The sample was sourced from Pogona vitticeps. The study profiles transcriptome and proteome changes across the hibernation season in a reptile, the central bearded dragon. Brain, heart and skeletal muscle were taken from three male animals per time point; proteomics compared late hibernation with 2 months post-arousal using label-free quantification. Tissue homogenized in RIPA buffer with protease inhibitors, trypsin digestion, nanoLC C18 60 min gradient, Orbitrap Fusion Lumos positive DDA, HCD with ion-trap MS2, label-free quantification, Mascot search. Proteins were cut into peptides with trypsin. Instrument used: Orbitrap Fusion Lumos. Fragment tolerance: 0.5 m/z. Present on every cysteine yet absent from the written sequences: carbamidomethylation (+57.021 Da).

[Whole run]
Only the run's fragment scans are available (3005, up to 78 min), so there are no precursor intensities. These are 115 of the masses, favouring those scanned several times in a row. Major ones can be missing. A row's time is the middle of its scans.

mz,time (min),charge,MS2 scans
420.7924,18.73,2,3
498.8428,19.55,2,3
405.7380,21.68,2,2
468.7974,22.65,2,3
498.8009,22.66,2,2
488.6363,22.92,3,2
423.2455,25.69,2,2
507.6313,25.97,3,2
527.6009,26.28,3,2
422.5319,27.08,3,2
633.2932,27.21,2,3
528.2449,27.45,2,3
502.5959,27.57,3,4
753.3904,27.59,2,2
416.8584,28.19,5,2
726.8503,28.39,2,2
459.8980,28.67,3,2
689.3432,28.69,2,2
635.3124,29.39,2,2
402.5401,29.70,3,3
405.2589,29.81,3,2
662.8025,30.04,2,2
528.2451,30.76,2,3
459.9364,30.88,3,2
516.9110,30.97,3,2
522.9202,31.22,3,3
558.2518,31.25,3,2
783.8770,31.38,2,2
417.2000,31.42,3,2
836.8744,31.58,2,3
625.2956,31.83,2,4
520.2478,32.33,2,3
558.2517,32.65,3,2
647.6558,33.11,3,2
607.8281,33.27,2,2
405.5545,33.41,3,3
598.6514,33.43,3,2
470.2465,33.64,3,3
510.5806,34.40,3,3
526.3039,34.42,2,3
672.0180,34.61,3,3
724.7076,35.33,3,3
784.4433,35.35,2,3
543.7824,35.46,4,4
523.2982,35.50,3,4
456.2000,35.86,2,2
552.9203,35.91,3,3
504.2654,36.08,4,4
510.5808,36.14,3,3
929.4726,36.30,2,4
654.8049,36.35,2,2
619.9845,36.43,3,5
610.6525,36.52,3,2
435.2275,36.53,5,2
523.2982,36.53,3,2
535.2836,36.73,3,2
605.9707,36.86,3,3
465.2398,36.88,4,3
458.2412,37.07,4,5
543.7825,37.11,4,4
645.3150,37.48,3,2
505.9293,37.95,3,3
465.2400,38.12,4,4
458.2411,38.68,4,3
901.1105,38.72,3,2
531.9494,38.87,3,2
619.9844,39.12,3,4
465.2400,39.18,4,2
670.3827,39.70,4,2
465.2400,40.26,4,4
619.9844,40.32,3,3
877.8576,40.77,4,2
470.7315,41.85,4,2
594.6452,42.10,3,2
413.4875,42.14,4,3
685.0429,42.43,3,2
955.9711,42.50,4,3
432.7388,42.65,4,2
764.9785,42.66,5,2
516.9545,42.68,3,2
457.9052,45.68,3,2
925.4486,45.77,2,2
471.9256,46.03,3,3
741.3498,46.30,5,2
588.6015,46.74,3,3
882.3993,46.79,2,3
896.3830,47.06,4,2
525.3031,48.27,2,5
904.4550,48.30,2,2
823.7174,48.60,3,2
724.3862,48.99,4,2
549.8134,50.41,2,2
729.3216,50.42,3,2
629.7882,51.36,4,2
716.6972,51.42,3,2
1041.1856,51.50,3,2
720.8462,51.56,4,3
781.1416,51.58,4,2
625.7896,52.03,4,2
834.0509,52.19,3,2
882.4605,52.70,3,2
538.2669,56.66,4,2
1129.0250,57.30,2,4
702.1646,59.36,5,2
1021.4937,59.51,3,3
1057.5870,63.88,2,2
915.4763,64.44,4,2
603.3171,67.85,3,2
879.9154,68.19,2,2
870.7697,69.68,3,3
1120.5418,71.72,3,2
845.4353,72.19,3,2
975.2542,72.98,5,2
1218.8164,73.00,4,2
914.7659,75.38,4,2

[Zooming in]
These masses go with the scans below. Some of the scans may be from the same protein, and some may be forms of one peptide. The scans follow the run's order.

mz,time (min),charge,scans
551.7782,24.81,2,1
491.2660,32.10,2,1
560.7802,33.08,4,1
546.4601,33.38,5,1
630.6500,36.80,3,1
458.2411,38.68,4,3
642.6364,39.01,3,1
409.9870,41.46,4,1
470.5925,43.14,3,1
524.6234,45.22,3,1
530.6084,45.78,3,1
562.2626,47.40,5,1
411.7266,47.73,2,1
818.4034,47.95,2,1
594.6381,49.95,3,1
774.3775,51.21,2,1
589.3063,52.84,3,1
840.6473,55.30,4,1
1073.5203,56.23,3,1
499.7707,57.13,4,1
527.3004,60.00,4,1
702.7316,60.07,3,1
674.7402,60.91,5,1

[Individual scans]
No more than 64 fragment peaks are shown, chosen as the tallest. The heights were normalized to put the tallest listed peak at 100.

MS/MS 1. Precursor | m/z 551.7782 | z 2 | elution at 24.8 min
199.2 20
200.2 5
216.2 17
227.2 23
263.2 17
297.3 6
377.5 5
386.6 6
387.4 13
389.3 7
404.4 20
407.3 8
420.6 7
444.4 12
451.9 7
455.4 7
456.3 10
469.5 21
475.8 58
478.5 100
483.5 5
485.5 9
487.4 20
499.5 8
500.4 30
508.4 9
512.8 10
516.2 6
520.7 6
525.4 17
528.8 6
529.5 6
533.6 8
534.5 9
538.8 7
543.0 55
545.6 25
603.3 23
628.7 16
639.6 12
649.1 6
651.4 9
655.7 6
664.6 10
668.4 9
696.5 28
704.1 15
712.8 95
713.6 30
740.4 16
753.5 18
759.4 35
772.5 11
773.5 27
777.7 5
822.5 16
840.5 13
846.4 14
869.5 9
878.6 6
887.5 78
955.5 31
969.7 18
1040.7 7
Candidate sequences:
* SQKRPVGSDE	99%
Protein: Translocon-associated protein subunit alpha (SSR1, A0A6J0TAI5)
Explained peaks:
199.2	b2-NH3
216.2	b2
263.2	y2
389.3	y4-H2O
407.3	y4
444.4	y8++
478.5	b9++
483.5	b4-NH3
499.5	y9-H2O++
500.4	b4
508.4	y9++
543.0	precursor-H2O++
603.3	y6
668.4	a6
696.5	b6
753.5	b7
759.4	y7
822.5	b8-H2O
840.5	b8
869.5	y8-H2O
887.5	y8
955.5	b9

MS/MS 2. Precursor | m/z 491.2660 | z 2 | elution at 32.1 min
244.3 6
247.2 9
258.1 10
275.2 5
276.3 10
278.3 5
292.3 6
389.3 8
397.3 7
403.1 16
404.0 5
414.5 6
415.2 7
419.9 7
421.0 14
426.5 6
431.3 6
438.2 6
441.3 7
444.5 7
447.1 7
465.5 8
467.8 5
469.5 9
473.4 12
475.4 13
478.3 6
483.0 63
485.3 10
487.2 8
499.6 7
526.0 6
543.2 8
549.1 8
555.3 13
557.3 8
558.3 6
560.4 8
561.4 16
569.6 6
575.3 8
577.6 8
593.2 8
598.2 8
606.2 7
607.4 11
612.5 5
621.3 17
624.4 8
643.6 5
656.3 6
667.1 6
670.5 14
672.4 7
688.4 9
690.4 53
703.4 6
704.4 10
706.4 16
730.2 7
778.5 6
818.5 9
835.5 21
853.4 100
Candidate sequences: no confident match

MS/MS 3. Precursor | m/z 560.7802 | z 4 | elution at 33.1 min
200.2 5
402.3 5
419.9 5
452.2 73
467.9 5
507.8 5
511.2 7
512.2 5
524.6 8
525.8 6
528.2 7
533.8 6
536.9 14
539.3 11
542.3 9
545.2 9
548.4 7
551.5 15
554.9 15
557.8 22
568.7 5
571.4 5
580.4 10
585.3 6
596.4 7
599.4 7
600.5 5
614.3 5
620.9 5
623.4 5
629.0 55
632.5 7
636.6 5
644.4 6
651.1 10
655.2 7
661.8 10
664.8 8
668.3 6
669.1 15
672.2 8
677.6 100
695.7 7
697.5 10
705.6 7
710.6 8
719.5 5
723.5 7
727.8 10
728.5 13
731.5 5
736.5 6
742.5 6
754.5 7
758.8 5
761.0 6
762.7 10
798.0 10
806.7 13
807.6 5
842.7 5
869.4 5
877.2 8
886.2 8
Candidate sequences:
* GAAGAAASASATPPSPGDAEGKRSR	99%
Protein: LanC-like protein 2 (LANCL2, A0A6J0U2G4)
Explained peaks:
200.2	b3
452.2	y13+++ or b7-H2O
536.9	y10++
539.3	b8-H2O
580.4	y11++
629.0	y12++
661.8	b17++
677.6	y13++
727.8	y14++
798.0	y16-H2O++
806.7	y16++
842.7	y17++

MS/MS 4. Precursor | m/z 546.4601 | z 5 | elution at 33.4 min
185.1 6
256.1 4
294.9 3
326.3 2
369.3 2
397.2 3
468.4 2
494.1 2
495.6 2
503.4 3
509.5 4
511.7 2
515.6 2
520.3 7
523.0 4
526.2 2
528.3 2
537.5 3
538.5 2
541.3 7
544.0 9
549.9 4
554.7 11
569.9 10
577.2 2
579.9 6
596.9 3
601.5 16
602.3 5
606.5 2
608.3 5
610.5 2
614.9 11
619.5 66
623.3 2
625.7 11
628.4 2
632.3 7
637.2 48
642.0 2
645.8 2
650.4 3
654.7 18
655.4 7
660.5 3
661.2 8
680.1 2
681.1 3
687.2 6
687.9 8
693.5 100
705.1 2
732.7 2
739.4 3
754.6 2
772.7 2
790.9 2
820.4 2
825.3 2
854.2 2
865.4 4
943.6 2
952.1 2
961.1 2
Candidate sequences: no reliable match

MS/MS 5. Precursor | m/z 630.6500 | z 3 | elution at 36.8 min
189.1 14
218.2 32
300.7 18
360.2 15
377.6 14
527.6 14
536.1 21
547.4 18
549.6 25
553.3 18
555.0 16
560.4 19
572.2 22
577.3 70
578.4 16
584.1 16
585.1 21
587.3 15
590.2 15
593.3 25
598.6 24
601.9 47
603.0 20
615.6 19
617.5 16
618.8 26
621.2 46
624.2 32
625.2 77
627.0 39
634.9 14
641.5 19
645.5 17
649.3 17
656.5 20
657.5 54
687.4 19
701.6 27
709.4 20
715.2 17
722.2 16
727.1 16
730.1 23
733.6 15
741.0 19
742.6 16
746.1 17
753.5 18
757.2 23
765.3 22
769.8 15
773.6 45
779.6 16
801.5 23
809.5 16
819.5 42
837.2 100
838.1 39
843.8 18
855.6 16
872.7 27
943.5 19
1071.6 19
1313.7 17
Candidate sequences:
* SEKERIEAQNQPFDAK	99%
Protein: Myosin-3 (LOC110075072, A0ABM5FM89)
Explained peaks:
189.1	a2
218.2	y2
577.3	y5
578.4	y5 M+1
593.3	b10++
601.9	y15+++
657.5	b11++
687.4	y6-H2O
773.6	y13++
779.6	b13++
801.5	y7-H2O
819.5	y7
837.2	b14++
872.7	b15++ or b7
943.5	b8
1071.6	b9
1313.7	b11

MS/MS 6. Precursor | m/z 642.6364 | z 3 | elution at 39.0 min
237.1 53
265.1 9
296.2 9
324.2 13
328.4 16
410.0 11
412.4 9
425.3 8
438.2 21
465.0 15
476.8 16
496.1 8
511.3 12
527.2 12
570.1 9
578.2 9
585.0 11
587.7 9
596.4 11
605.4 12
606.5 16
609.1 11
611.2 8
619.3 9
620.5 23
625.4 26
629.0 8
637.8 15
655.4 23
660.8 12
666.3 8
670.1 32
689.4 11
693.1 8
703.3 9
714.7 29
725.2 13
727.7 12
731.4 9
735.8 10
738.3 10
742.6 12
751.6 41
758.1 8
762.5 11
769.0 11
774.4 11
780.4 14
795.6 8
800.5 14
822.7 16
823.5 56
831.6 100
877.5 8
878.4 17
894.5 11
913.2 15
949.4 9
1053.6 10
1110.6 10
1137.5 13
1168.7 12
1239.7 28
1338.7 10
Candidate sequences:
* TYCYVADTKEEYAKGK	98%
Protein: Myosin-3 (LOC110075072, A0ABM5FM89)
Explained peaks:
237.1	a2
265.1	b2
425.3	b3
476.8	y8++
527.2	y9++
585.0	y10++
609.1	y15+++
611.2	y11-H2O++
620.5	y11++
670.1	y12++
751.6	y13++
762.5	b12++
831.6	y14++
913.2	y15++
1053.6	y9
1168.7	y10
1239.7	y11
1338.7	y12

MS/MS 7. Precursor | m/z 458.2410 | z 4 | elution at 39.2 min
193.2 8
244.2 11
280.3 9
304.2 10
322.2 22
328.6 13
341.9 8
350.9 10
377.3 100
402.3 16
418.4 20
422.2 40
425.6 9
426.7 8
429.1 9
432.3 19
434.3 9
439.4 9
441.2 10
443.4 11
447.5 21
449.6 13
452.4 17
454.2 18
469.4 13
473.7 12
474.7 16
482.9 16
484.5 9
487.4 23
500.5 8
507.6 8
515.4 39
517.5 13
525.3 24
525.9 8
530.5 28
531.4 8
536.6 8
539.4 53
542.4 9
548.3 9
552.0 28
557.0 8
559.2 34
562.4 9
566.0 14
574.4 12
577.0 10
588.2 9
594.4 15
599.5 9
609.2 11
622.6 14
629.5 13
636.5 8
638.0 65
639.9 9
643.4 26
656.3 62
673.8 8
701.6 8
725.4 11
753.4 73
Candidate sequences:
* TGRSIKGYTLPPHCSR	99%
Protein: Creatine kinase M-type (CKM, A0A6J0T6F6)
Explained peaks:
322.2	b6++ or b9+++
350.9	b7++
377.3	y6++
402.3	b4
422.2	y3
432.3	b8++
482.9	b9++
484.5	y8++
515.4	b5
539.4	b10++
559.2	y4
566.0	y9++
594.4	y10++
636.5	b12++
643.4	b6
656.3	y5
753.4	y6

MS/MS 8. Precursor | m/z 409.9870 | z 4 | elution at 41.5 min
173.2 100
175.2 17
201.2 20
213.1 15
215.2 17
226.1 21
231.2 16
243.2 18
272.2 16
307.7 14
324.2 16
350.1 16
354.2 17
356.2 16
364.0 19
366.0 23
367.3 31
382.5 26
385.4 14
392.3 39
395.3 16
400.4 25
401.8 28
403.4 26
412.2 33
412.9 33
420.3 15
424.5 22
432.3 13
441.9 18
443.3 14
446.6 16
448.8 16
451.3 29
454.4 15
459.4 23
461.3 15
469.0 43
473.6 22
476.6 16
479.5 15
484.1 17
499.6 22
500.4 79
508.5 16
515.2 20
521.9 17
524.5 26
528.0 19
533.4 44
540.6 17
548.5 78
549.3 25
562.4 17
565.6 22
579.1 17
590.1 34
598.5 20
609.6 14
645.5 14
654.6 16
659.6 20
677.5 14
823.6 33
Candidate sequences:
* SLEELELPKHSKVK	99%
Protein: Phosphorylase b kinase regulatory subunit (PHKB, A0ABM5EV86)
Explained peaks:
173.2	a2
201.2	b2
356.2	y3-H2O or y9+++
412.2	y7++
443.3	y4-H2O
461.3	y4
469.0	y8++
533.4	y9++
590.1	y10++
598.5	y5
654.6	y11++
823.6	y7

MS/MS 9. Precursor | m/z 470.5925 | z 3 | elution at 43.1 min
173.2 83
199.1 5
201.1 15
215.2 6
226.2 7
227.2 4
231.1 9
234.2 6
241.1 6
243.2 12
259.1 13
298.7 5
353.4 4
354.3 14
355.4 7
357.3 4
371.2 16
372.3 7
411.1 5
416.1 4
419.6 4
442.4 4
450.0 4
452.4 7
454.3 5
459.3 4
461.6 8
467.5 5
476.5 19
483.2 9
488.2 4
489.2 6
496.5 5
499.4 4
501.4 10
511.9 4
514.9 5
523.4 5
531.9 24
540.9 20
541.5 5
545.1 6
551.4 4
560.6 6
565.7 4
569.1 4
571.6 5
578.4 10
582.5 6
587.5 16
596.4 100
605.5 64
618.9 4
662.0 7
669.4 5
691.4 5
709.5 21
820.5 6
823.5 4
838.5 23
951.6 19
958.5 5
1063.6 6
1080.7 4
Relative to scan 8, this peptide measures about 227.16 Da lighter. Shared peaks include scan 8's b2. Shifted by that mass, divided by the ion's charge: that scan's y4 to 234.2 (y2 here), y5 to 371.2 (y3 here), y7 to 596.4 (y5 here), y7++ to 298.7 (y5++ here), y10++ to 476.5 (y8++ here).
Candidate sequences:
* SLEELELPKHSK	99%
Protein: Phosphorylase b kinase regulatory subunit (PHKB, A0ABM5EV86)
Explained peaks:
173.2	a2
201.1	b2
234.2	y2
298.7	y5++
354.3	y3-NH3
371.2	y3
459.3	b4
476.5	y8++
499.4	y4
531.9	y9-H2O++
540.9	y9++
578.4	y5-H2O
596.4	y5
605.5	y10++
662.0	y11++
691.4	y6-H2O
709.5	y6
820.5	y7-H2O
838.5	y7
951.6	y8
1063.6	y9-NH3
1080.7	y9

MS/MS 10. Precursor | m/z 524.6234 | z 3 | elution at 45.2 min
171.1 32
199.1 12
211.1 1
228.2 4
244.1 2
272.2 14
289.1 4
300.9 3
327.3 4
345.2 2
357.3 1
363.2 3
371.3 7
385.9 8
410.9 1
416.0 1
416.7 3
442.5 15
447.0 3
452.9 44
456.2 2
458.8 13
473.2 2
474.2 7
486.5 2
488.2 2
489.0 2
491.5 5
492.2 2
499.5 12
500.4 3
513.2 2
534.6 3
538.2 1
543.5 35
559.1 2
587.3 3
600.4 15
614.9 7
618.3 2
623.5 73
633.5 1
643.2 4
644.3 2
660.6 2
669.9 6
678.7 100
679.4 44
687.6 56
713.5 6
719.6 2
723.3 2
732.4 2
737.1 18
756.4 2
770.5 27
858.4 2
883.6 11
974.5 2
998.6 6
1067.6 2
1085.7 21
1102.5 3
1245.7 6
Candidate sequences: unknown

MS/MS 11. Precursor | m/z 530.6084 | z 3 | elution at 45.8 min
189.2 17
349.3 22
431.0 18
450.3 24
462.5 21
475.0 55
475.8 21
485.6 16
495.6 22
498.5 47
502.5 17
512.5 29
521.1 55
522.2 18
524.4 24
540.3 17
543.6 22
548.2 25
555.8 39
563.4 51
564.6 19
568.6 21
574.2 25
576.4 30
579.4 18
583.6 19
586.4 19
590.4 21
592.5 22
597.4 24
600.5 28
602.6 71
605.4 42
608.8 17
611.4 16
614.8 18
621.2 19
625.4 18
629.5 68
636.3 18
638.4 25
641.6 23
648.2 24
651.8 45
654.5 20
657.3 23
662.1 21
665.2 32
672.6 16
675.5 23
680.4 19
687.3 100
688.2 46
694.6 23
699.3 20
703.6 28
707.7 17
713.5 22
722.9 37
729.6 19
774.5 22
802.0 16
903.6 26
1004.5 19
Candidate sequences:
* SEGIYHEVVKLCR	98%
Protein: [histone H3]-lysine(4) N-trimethyltransferase (SMYD1, A0A6J0UXD2)
Explained peaks:
189.2	a2
521.1	y8++
576.4	y4
602.6	y9++
675.5	y5
687.3	b6 or y11++
774.5	y6
903.6	y7

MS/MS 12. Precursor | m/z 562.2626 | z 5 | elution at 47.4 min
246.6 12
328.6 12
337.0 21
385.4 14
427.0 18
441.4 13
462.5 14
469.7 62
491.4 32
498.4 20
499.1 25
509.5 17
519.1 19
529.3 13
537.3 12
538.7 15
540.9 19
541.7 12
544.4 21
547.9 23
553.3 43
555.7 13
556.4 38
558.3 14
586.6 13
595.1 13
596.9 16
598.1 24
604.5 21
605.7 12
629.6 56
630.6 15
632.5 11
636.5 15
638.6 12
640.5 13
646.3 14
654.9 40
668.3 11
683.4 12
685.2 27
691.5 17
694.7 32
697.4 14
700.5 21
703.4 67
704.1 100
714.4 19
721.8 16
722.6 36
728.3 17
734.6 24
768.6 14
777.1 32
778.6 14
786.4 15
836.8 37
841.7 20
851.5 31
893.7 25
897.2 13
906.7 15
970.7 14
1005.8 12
Candidate sequences:
* YKM(ox)NFPAEEEFPDLTKHNNHMAK	99%
Protein: Creatine kinase M-type (CKM, A0A6J0T6F6)
Explained peaks:
469.7	y12+++
553.3	b4
654.9	y11++
683.4	b5-NH3
700.5	b5
703.4	y12++
714.4	y6
777.1	y13++
841.7	y14++
851.5	y7

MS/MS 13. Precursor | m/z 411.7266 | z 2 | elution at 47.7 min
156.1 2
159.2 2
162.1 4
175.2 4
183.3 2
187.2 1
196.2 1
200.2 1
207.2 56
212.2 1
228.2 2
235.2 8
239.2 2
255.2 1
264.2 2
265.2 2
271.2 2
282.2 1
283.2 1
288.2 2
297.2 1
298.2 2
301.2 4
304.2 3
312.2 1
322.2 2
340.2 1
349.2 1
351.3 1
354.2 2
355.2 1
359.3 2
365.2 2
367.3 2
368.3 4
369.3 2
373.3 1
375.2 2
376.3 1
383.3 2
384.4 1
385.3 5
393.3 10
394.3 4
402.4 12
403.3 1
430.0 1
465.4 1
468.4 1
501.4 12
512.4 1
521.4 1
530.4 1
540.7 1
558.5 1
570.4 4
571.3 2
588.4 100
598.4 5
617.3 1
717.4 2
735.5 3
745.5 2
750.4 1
Candidate sequences:
* SFSVNLR	95%
Protein: L-xylulose reductase (DCXR, A0A6J0VFC1)
Explained peaks:
175.2	y1
207.2	a2
235.2	b2
271.2	y2-NH3
304.2	b3-H2O
322.2	b3
368.3	y6++
385.3	y3-NH3
393.3	a4
402.4	y3
501.4	y4
570.4	y5-H2O
571.3	y5-H2O M+1
588.4	y5
735.5	y6

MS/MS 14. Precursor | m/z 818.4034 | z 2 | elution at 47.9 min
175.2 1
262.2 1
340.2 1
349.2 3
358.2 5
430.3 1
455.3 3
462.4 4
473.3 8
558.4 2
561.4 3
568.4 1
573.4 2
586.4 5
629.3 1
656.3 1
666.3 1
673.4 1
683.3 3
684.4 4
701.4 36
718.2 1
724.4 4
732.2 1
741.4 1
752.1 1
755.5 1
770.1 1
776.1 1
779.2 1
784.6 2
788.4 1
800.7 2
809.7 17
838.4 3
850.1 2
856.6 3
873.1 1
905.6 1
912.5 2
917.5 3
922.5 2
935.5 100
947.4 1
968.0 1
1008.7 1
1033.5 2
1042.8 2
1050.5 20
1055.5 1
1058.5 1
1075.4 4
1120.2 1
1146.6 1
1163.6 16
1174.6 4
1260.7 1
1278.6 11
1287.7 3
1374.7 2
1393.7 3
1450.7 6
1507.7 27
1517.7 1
Candidate sequences:
* KGGDDLDPNYVLSSR	99%
Protein: Creatine kinase M-type (CKM, A0A6J0T6F6)
Explained peaks:
262.2	y2
349.2	y3
358.2	b4
455.3	b5-H2O
462.4	y4
473.3	b5
558.4	a6
561.4	y5
586.4	b6
683.3	b7-H2O
684.4	b7-NH3
701.4	b7
724.4	y6
809.7	precursor-H2O++
838.4	y7
912.5	b9
917.5	y8-H2O
935.5	y8
1050.5	y9
1075.4	b10
1163.6	y10
1174.6	b11
1278.6	y11
1287.7	b12
1374.7	b13
1393.7	y12
1450.7	y13
1507.7	y14

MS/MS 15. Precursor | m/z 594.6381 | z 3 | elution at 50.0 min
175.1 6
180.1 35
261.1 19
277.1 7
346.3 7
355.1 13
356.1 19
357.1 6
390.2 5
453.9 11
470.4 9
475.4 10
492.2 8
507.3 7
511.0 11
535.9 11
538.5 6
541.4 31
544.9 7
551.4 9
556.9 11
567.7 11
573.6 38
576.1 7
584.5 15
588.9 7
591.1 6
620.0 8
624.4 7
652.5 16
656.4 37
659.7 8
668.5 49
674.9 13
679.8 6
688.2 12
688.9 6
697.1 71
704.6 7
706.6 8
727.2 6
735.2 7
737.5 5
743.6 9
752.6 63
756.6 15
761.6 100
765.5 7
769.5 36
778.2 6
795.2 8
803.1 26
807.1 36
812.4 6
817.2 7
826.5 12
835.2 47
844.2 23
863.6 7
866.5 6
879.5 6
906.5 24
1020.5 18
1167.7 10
Candidate sequences:
* IM(ox)EGPAFNHLDAPVVR	99%
Protein: Pyruvate dehydrogenase E1 component subunit beta (PDHB, A0A6J0TU79)
Explained peaks:
175.1	y1
261.1	b2
356.1	y3-NH3
357.1	y3-NH3 M+1
390.2	b3
453.9	y8++
470.4	y4
507.3	b9++
511.0	y9++
541.4	y5
584.5	y10++
620.0	y11++
656.4	y6
668.5	y12++
697.1	y13++
761.6	y14++
769.5	y7
835.2	y15++
906.5	y8
1020.5	y9
1167.7	y10

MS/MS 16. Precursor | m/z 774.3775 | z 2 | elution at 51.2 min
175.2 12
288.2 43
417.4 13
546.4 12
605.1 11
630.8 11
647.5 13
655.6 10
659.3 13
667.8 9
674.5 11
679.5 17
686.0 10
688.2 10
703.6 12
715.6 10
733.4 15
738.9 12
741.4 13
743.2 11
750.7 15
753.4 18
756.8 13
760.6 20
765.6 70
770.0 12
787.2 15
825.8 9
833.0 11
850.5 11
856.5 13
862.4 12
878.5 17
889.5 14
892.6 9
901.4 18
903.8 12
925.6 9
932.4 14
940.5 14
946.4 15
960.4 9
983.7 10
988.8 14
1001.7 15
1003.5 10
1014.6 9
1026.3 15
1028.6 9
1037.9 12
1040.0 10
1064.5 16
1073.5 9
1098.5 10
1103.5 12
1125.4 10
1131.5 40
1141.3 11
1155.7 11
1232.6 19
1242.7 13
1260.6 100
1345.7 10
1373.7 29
Candidate sequences:
* (ac)-MNSQRELTEELR	99%
Protein: Kelch-like protein 41 (KLHL41, A0A6J0TDN0)
Explained peaks:
175.2	y1
288.2	y2
417.4	y3
546.4	y4
630.8	y10++ or b10++
647.5	y5
659.3	b5
760.6	y6
765.6	precursor-H2O++
889.5	y7
901.4	b7
1028.6	y8-NH3
1103.5	a9
1131.5	b9
1155.7	y9-H2O
1232.6	a10
1260.6	b10 or y10
1345.7	a11
1373.7	b11

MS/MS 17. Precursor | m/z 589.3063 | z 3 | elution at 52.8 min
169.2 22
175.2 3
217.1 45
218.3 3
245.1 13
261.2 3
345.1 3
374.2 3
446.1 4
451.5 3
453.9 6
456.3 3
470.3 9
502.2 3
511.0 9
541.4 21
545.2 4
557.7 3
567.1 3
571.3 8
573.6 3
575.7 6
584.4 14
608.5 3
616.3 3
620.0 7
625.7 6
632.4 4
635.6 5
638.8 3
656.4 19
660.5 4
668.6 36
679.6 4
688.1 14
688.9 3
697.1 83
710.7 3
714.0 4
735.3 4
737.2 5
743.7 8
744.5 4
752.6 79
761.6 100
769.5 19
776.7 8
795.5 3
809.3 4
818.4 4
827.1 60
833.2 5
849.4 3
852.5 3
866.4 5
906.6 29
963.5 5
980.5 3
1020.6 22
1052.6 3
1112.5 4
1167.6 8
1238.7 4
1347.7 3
Relative to scan 15, this peptide measures about 16.00 Da lighter. Shared peaks include that scan's y9, y9++, y10, y10++, y11++, y12++, y13++ and y14++. Moved by the same mass, divided by the ion's charge: scan 15's b2 to 245.1, b3 to 374.2, y15++ to 827.1.
Candidate sequences:
* IMEGPAFNHLDAPVVR	99%
Protein: Pyruvate dehydrogenase E1 component subunit beta (PDHB, A0A6J0TU79)
Explained peaks:
175.2	y1
217.1	a2
245.1	b2
374.2	b3
453.9	y8++
470.3	y4
511.0	y9++
541.4	y5
571.3	a6
584.4	y10++
620.0	y11++
656.4	y6
668.6	y12++
688.1	y13-H2O++
697.1	y13++
752.6	y14-H2O++
761.6	y14++
769.5	y7
827.1	y15++
906.6	y8
980.5	b9-NH3
1020.6	y9
1167.6	y10
1238.7	y11

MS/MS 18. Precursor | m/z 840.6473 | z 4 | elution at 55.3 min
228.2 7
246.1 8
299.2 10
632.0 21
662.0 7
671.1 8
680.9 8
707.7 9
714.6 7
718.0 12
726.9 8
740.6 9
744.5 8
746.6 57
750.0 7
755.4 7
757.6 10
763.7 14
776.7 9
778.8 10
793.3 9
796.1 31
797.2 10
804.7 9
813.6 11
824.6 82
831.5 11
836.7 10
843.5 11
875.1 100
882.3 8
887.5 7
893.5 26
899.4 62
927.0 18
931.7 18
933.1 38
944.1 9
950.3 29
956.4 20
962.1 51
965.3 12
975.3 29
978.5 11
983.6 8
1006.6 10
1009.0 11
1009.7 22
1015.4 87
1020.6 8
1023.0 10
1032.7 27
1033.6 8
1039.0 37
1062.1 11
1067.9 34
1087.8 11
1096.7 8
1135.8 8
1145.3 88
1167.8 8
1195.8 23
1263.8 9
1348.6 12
Candidate sequences:
* SASACSTPAHTPQDSLTGVGGDVQEAFAQGTRR	99%
Protein: Dystrobrevin alpha isoform X1 (DTNA, A0ABM5GBH8)
Explained peaks:
228.2	b3-H2O
246.1	b3
299.2	b4-H2O
632.0	y11++
718.0	y13++
744.5	b8-H2O
746.6	y14++
750.0	b15++
796.1	y15++
824.6	y16++
843.5	y24+++
875.1	y17++
899.4	y26+++
931.7	y18++
933.1	y27+++
962.1	y28+++
975.3	y19++
1015.4	y29+++
1032.7	y20++
1039.0	y30+++
1067.9	y31+++
1087.8	y21-H2O++
1096.7	y21++
1145.3	y22++
1195.8	y23++
1348.6	y26++

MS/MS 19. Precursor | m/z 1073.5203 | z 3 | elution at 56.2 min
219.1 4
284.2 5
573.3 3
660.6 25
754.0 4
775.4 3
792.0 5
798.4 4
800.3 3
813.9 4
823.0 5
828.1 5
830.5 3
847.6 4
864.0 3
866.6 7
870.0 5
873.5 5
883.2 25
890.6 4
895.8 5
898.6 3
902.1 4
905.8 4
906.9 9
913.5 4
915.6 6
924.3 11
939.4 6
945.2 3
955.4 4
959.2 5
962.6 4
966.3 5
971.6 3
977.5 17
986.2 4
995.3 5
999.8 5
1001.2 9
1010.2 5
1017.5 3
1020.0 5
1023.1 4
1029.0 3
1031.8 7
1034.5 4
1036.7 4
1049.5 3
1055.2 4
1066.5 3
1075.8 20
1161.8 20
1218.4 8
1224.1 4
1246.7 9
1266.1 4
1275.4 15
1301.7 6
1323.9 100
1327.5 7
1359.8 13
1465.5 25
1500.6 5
Candidate sequences:
* SMAPDAPGGLGDMGDTTPVEPPTPEGSPILRR	90%
Protein: Ryanodine receptor 1 (RYR1, A0ABM5ESL8)
Explained peaks:
219.1	b2
573.3	b6
660.6	y12++
798.4	y7
823.0	y15++
873.5	y16++
883.2	y26+++
906.9	y27+++
924.3	y17++
977.5	y29+++
1001.2	y30+++ or y19-H2O++
1010.2	y19++
1075.8	y20++
1161.8	y22++
1218.4	y23++
1246.7	y24++
1275.4	y25++
1301.7	y12-H2O
1323.9	y26++
1465.5	y29++

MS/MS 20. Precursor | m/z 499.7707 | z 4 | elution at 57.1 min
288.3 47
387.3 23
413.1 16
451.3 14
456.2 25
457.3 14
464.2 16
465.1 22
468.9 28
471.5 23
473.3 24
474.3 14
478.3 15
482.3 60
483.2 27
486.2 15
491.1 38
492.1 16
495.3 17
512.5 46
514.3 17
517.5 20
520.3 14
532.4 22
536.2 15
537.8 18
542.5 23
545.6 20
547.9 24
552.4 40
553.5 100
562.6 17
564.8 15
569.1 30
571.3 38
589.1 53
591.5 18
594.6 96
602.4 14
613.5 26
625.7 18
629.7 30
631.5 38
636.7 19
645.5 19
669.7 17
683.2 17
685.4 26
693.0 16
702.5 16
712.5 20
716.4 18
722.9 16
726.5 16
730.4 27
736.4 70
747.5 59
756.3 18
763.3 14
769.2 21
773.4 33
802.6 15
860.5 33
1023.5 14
Candidate sequences:
* SQFRIDLLSYGNKADLR	99%
Protein: Myozenin-1 isoform X1 (MYOZ1, A0A6J0TEF1)
Explained peaks:
288.3	y2
468.9	y8++
512.5	y9++
569.1	y10++
594.6	y15+++
602.4	y5
625.7	y11++
683.2	y12++
716.4	y6
730.4	b6-NH3 or y13-H2O++
747.5	b6
773.4	y7
860.5	b7
1023.5	y9

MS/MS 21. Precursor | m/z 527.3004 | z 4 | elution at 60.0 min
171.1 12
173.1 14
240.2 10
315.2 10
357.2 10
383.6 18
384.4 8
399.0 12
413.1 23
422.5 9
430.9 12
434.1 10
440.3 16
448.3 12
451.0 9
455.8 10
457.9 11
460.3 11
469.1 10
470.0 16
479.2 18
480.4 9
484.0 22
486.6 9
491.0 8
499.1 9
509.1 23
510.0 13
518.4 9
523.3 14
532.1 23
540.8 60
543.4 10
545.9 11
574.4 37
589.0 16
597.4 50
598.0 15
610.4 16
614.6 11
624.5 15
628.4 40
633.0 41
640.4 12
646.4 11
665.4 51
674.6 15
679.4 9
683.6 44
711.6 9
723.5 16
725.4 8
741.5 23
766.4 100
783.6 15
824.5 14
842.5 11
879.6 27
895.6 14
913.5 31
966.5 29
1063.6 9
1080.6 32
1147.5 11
Candidate sequences:
* AVEKLSITALNSLTGEFKGK	99%
Protein: Creatine kinase M-type (CKM, A0A6J0T6F6)
Explained peaks:
171.1	b2
240.2	y4++
315.2	y3-NH3 or b6++
440.3	y8++
479.2	y4
484.0	y9++
540.8	y10++
597.4	y11++
610.4	b6-H2O
614.6	b12++
628.4	b6
633.0	y12++
665.4	y6
679.4	y19+++
683.6	y13++
723.5	b7-H2O
741.5	b7
766.4	y7
783.6	y15++
824.5	b8-H2O
842.5	b8
879.6	y8
913.5	b9
966.5	y9
1080.6	y10

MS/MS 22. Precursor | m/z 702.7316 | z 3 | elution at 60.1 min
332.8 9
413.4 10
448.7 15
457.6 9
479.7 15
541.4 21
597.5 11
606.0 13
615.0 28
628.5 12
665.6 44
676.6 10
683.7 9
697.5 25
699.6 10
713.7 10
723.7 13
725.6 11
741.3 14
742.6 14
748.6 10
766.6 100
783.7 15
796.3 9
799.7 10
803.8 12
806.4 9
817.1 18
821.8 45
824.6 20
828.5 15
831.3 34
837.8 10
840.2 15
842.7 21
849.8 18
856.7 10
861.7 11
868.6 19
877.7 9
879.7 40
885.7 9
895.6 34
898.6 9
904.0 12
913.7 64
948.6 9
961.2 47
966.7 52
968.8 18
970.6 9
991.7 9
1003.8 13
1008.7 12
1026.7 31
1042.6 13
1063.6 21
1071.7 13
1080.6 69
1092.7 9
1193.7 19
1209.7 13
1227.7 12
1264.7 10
Same neutral mass as scan 21, at another charge and at about the same time. Shared peaks include that scan's y6, y7, y8, y9, y10, y11++, y13++ and y15++.
Candidate sequences:
* AVEKLSITALNSLTGEFKGK	99%
Protein: Creatine kinase M-type (CKM, A0A6J0T6F6)
Explained peaks:
457.6	b9++
597.5	y11++
628.5	b6
665.6	y6
683.7	y13++
723.7	b7-H2O
748.6	y7-H2O
766.6	y7
783.7	y15++
824.6	b8-H2O
831.3	y16-H2O++
840.2	y16++
842.7	b8
861.7	y8-H2O
879.7	y8
913.7	b9
948.6	y9-H2O
966.7	y9
968.8	y18++
1026.7	b10
1080.6	y10
1193.7	y11
1227.7	b12
1264.7	y12

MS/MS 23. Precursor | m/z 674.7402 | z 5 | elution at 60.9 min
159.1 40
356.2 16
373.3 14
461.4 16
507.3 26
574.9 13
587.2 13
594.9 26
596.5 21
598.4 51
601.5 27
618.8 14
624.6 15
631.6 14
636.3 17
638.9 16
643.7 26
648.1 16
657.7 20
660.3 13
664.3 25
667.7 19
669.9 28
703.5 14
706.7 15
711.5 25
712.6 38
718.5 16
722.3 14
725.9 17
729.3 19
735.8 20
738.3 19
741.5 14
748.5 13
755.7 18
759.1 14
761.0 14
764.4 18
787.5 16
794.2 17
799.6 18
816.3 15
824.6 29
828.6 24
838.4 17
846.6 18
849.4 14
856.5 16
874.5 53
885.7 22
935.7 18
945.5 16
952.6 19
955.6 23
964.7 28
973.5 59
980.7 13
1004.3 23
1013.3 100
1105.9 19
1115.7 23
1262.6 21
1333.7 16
Candidate sequences:
* VDYKTGPIVWGEPGTNGQHAFYQLIHQGTR	99%
Protein: Glucose-6-phosphate isomerase (GPI, A0ABM5EUY0)
Explained peaks:
159.1	imm. W
356.2	y6++
461.4	y4
598.4	y5
643.7	y17+++
664.3	b6
711.5	y6
824.6	y7
828.6	y14++
846.6	a8
856.5	b8-H2O
874.5	b8
885.7	y15++
952.6	y8
964.7	y17++
973.5	b9
1013.3	y18++
1115.7	y9
1262.6	y10
1333.7	y11

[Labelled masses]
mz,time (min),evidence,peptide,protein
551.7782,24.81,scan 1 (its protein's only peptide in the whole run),SQKRPVGSDE,SSR1 (rests on one peptide)
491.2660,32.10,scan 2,unknown,-
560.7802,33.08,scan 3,GAAGAAASASATPPSPGDAEGKRSR,LANCL2
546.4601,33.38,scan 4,unknown,-
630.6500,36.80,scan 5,SEKERIEAQNQPFDAK,Myosin-3 (A0ABM5FM89)
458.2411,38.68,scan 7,TGRSIKGYTLPPHCSR,CKM
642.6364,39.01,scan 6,TYCYVADTKEEYAKGK,Myosin-3 (A0ABM5FM89)
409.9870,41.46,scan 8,SLEELELPKHSKVK,PHKB
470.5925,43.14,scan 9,SLEELELPKHSK,PHKB
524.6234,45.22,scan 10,unknown,-
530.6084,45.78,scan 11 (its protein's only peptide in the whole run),SEGIYHEVVKLCR,SMYD1 (rests on one peptide)
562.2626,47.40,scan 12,YKM(ox)NFPAEEEFPDLTKHNNHMAK,CKM
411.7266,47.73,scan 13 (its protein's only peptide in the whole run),SFSVNLR,DCXR (rests on one peptide)
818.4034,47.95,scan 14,KGGDDLDPNYVLSSR,CKM
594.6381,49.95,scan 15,IM(ox)EGPAFNHLDAPVVR,PDHB
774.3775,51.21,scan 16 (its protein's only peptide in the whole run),(ac)-MNSQRELTEELR,KLHL41 (rests on one peptide)
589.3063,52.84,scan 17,IMEGPAFNHLDAPVVR,PDHB
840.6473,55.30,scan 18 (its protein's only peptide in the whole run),SASACSTPAHTPQDSLTGVGGDVQEAFAQGTRR,DTNA (rests on one peptide)
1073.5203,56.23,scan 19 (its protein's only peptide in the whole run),SMAPDAPGGLGDMGDTTPVEPPTPEGSPILRR,RYR1 (rests on one peptide)
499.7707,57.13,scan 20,SQFRIDLLSYGNKADLR,MYOZ1
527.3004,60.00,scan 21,AVEKLSITALNSLTGEFKGK,CKM
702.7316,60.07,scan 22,AVEKLSITALNSLTGEFKGK,CKM
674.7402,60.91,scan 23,VDYKTGPIVWGEPGTNGQHAFYQLIHQGTR,GPI

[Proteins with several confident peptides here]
- Scans 5 and 6: 2 peptides of Myosin-3 (LOC110075072, A0ABM5FM89). These scans cover residues 53-84 of its 1977 residues.
- Scans 7, 12, 14, 21 and 22: 4 peptides of Creatine kinase M-type (CKM, A0A6J0T6F6). These scans cover residues 10-32, 116-130, 133-148 and 153-172 of its 381 residues.
- Scans 8 and 9: 2 peptides of Phosphorylase b kinase regulatory subunit (PHKB, A0ABM5EV86). These scans cover residues 681-694 of its 1090 residues.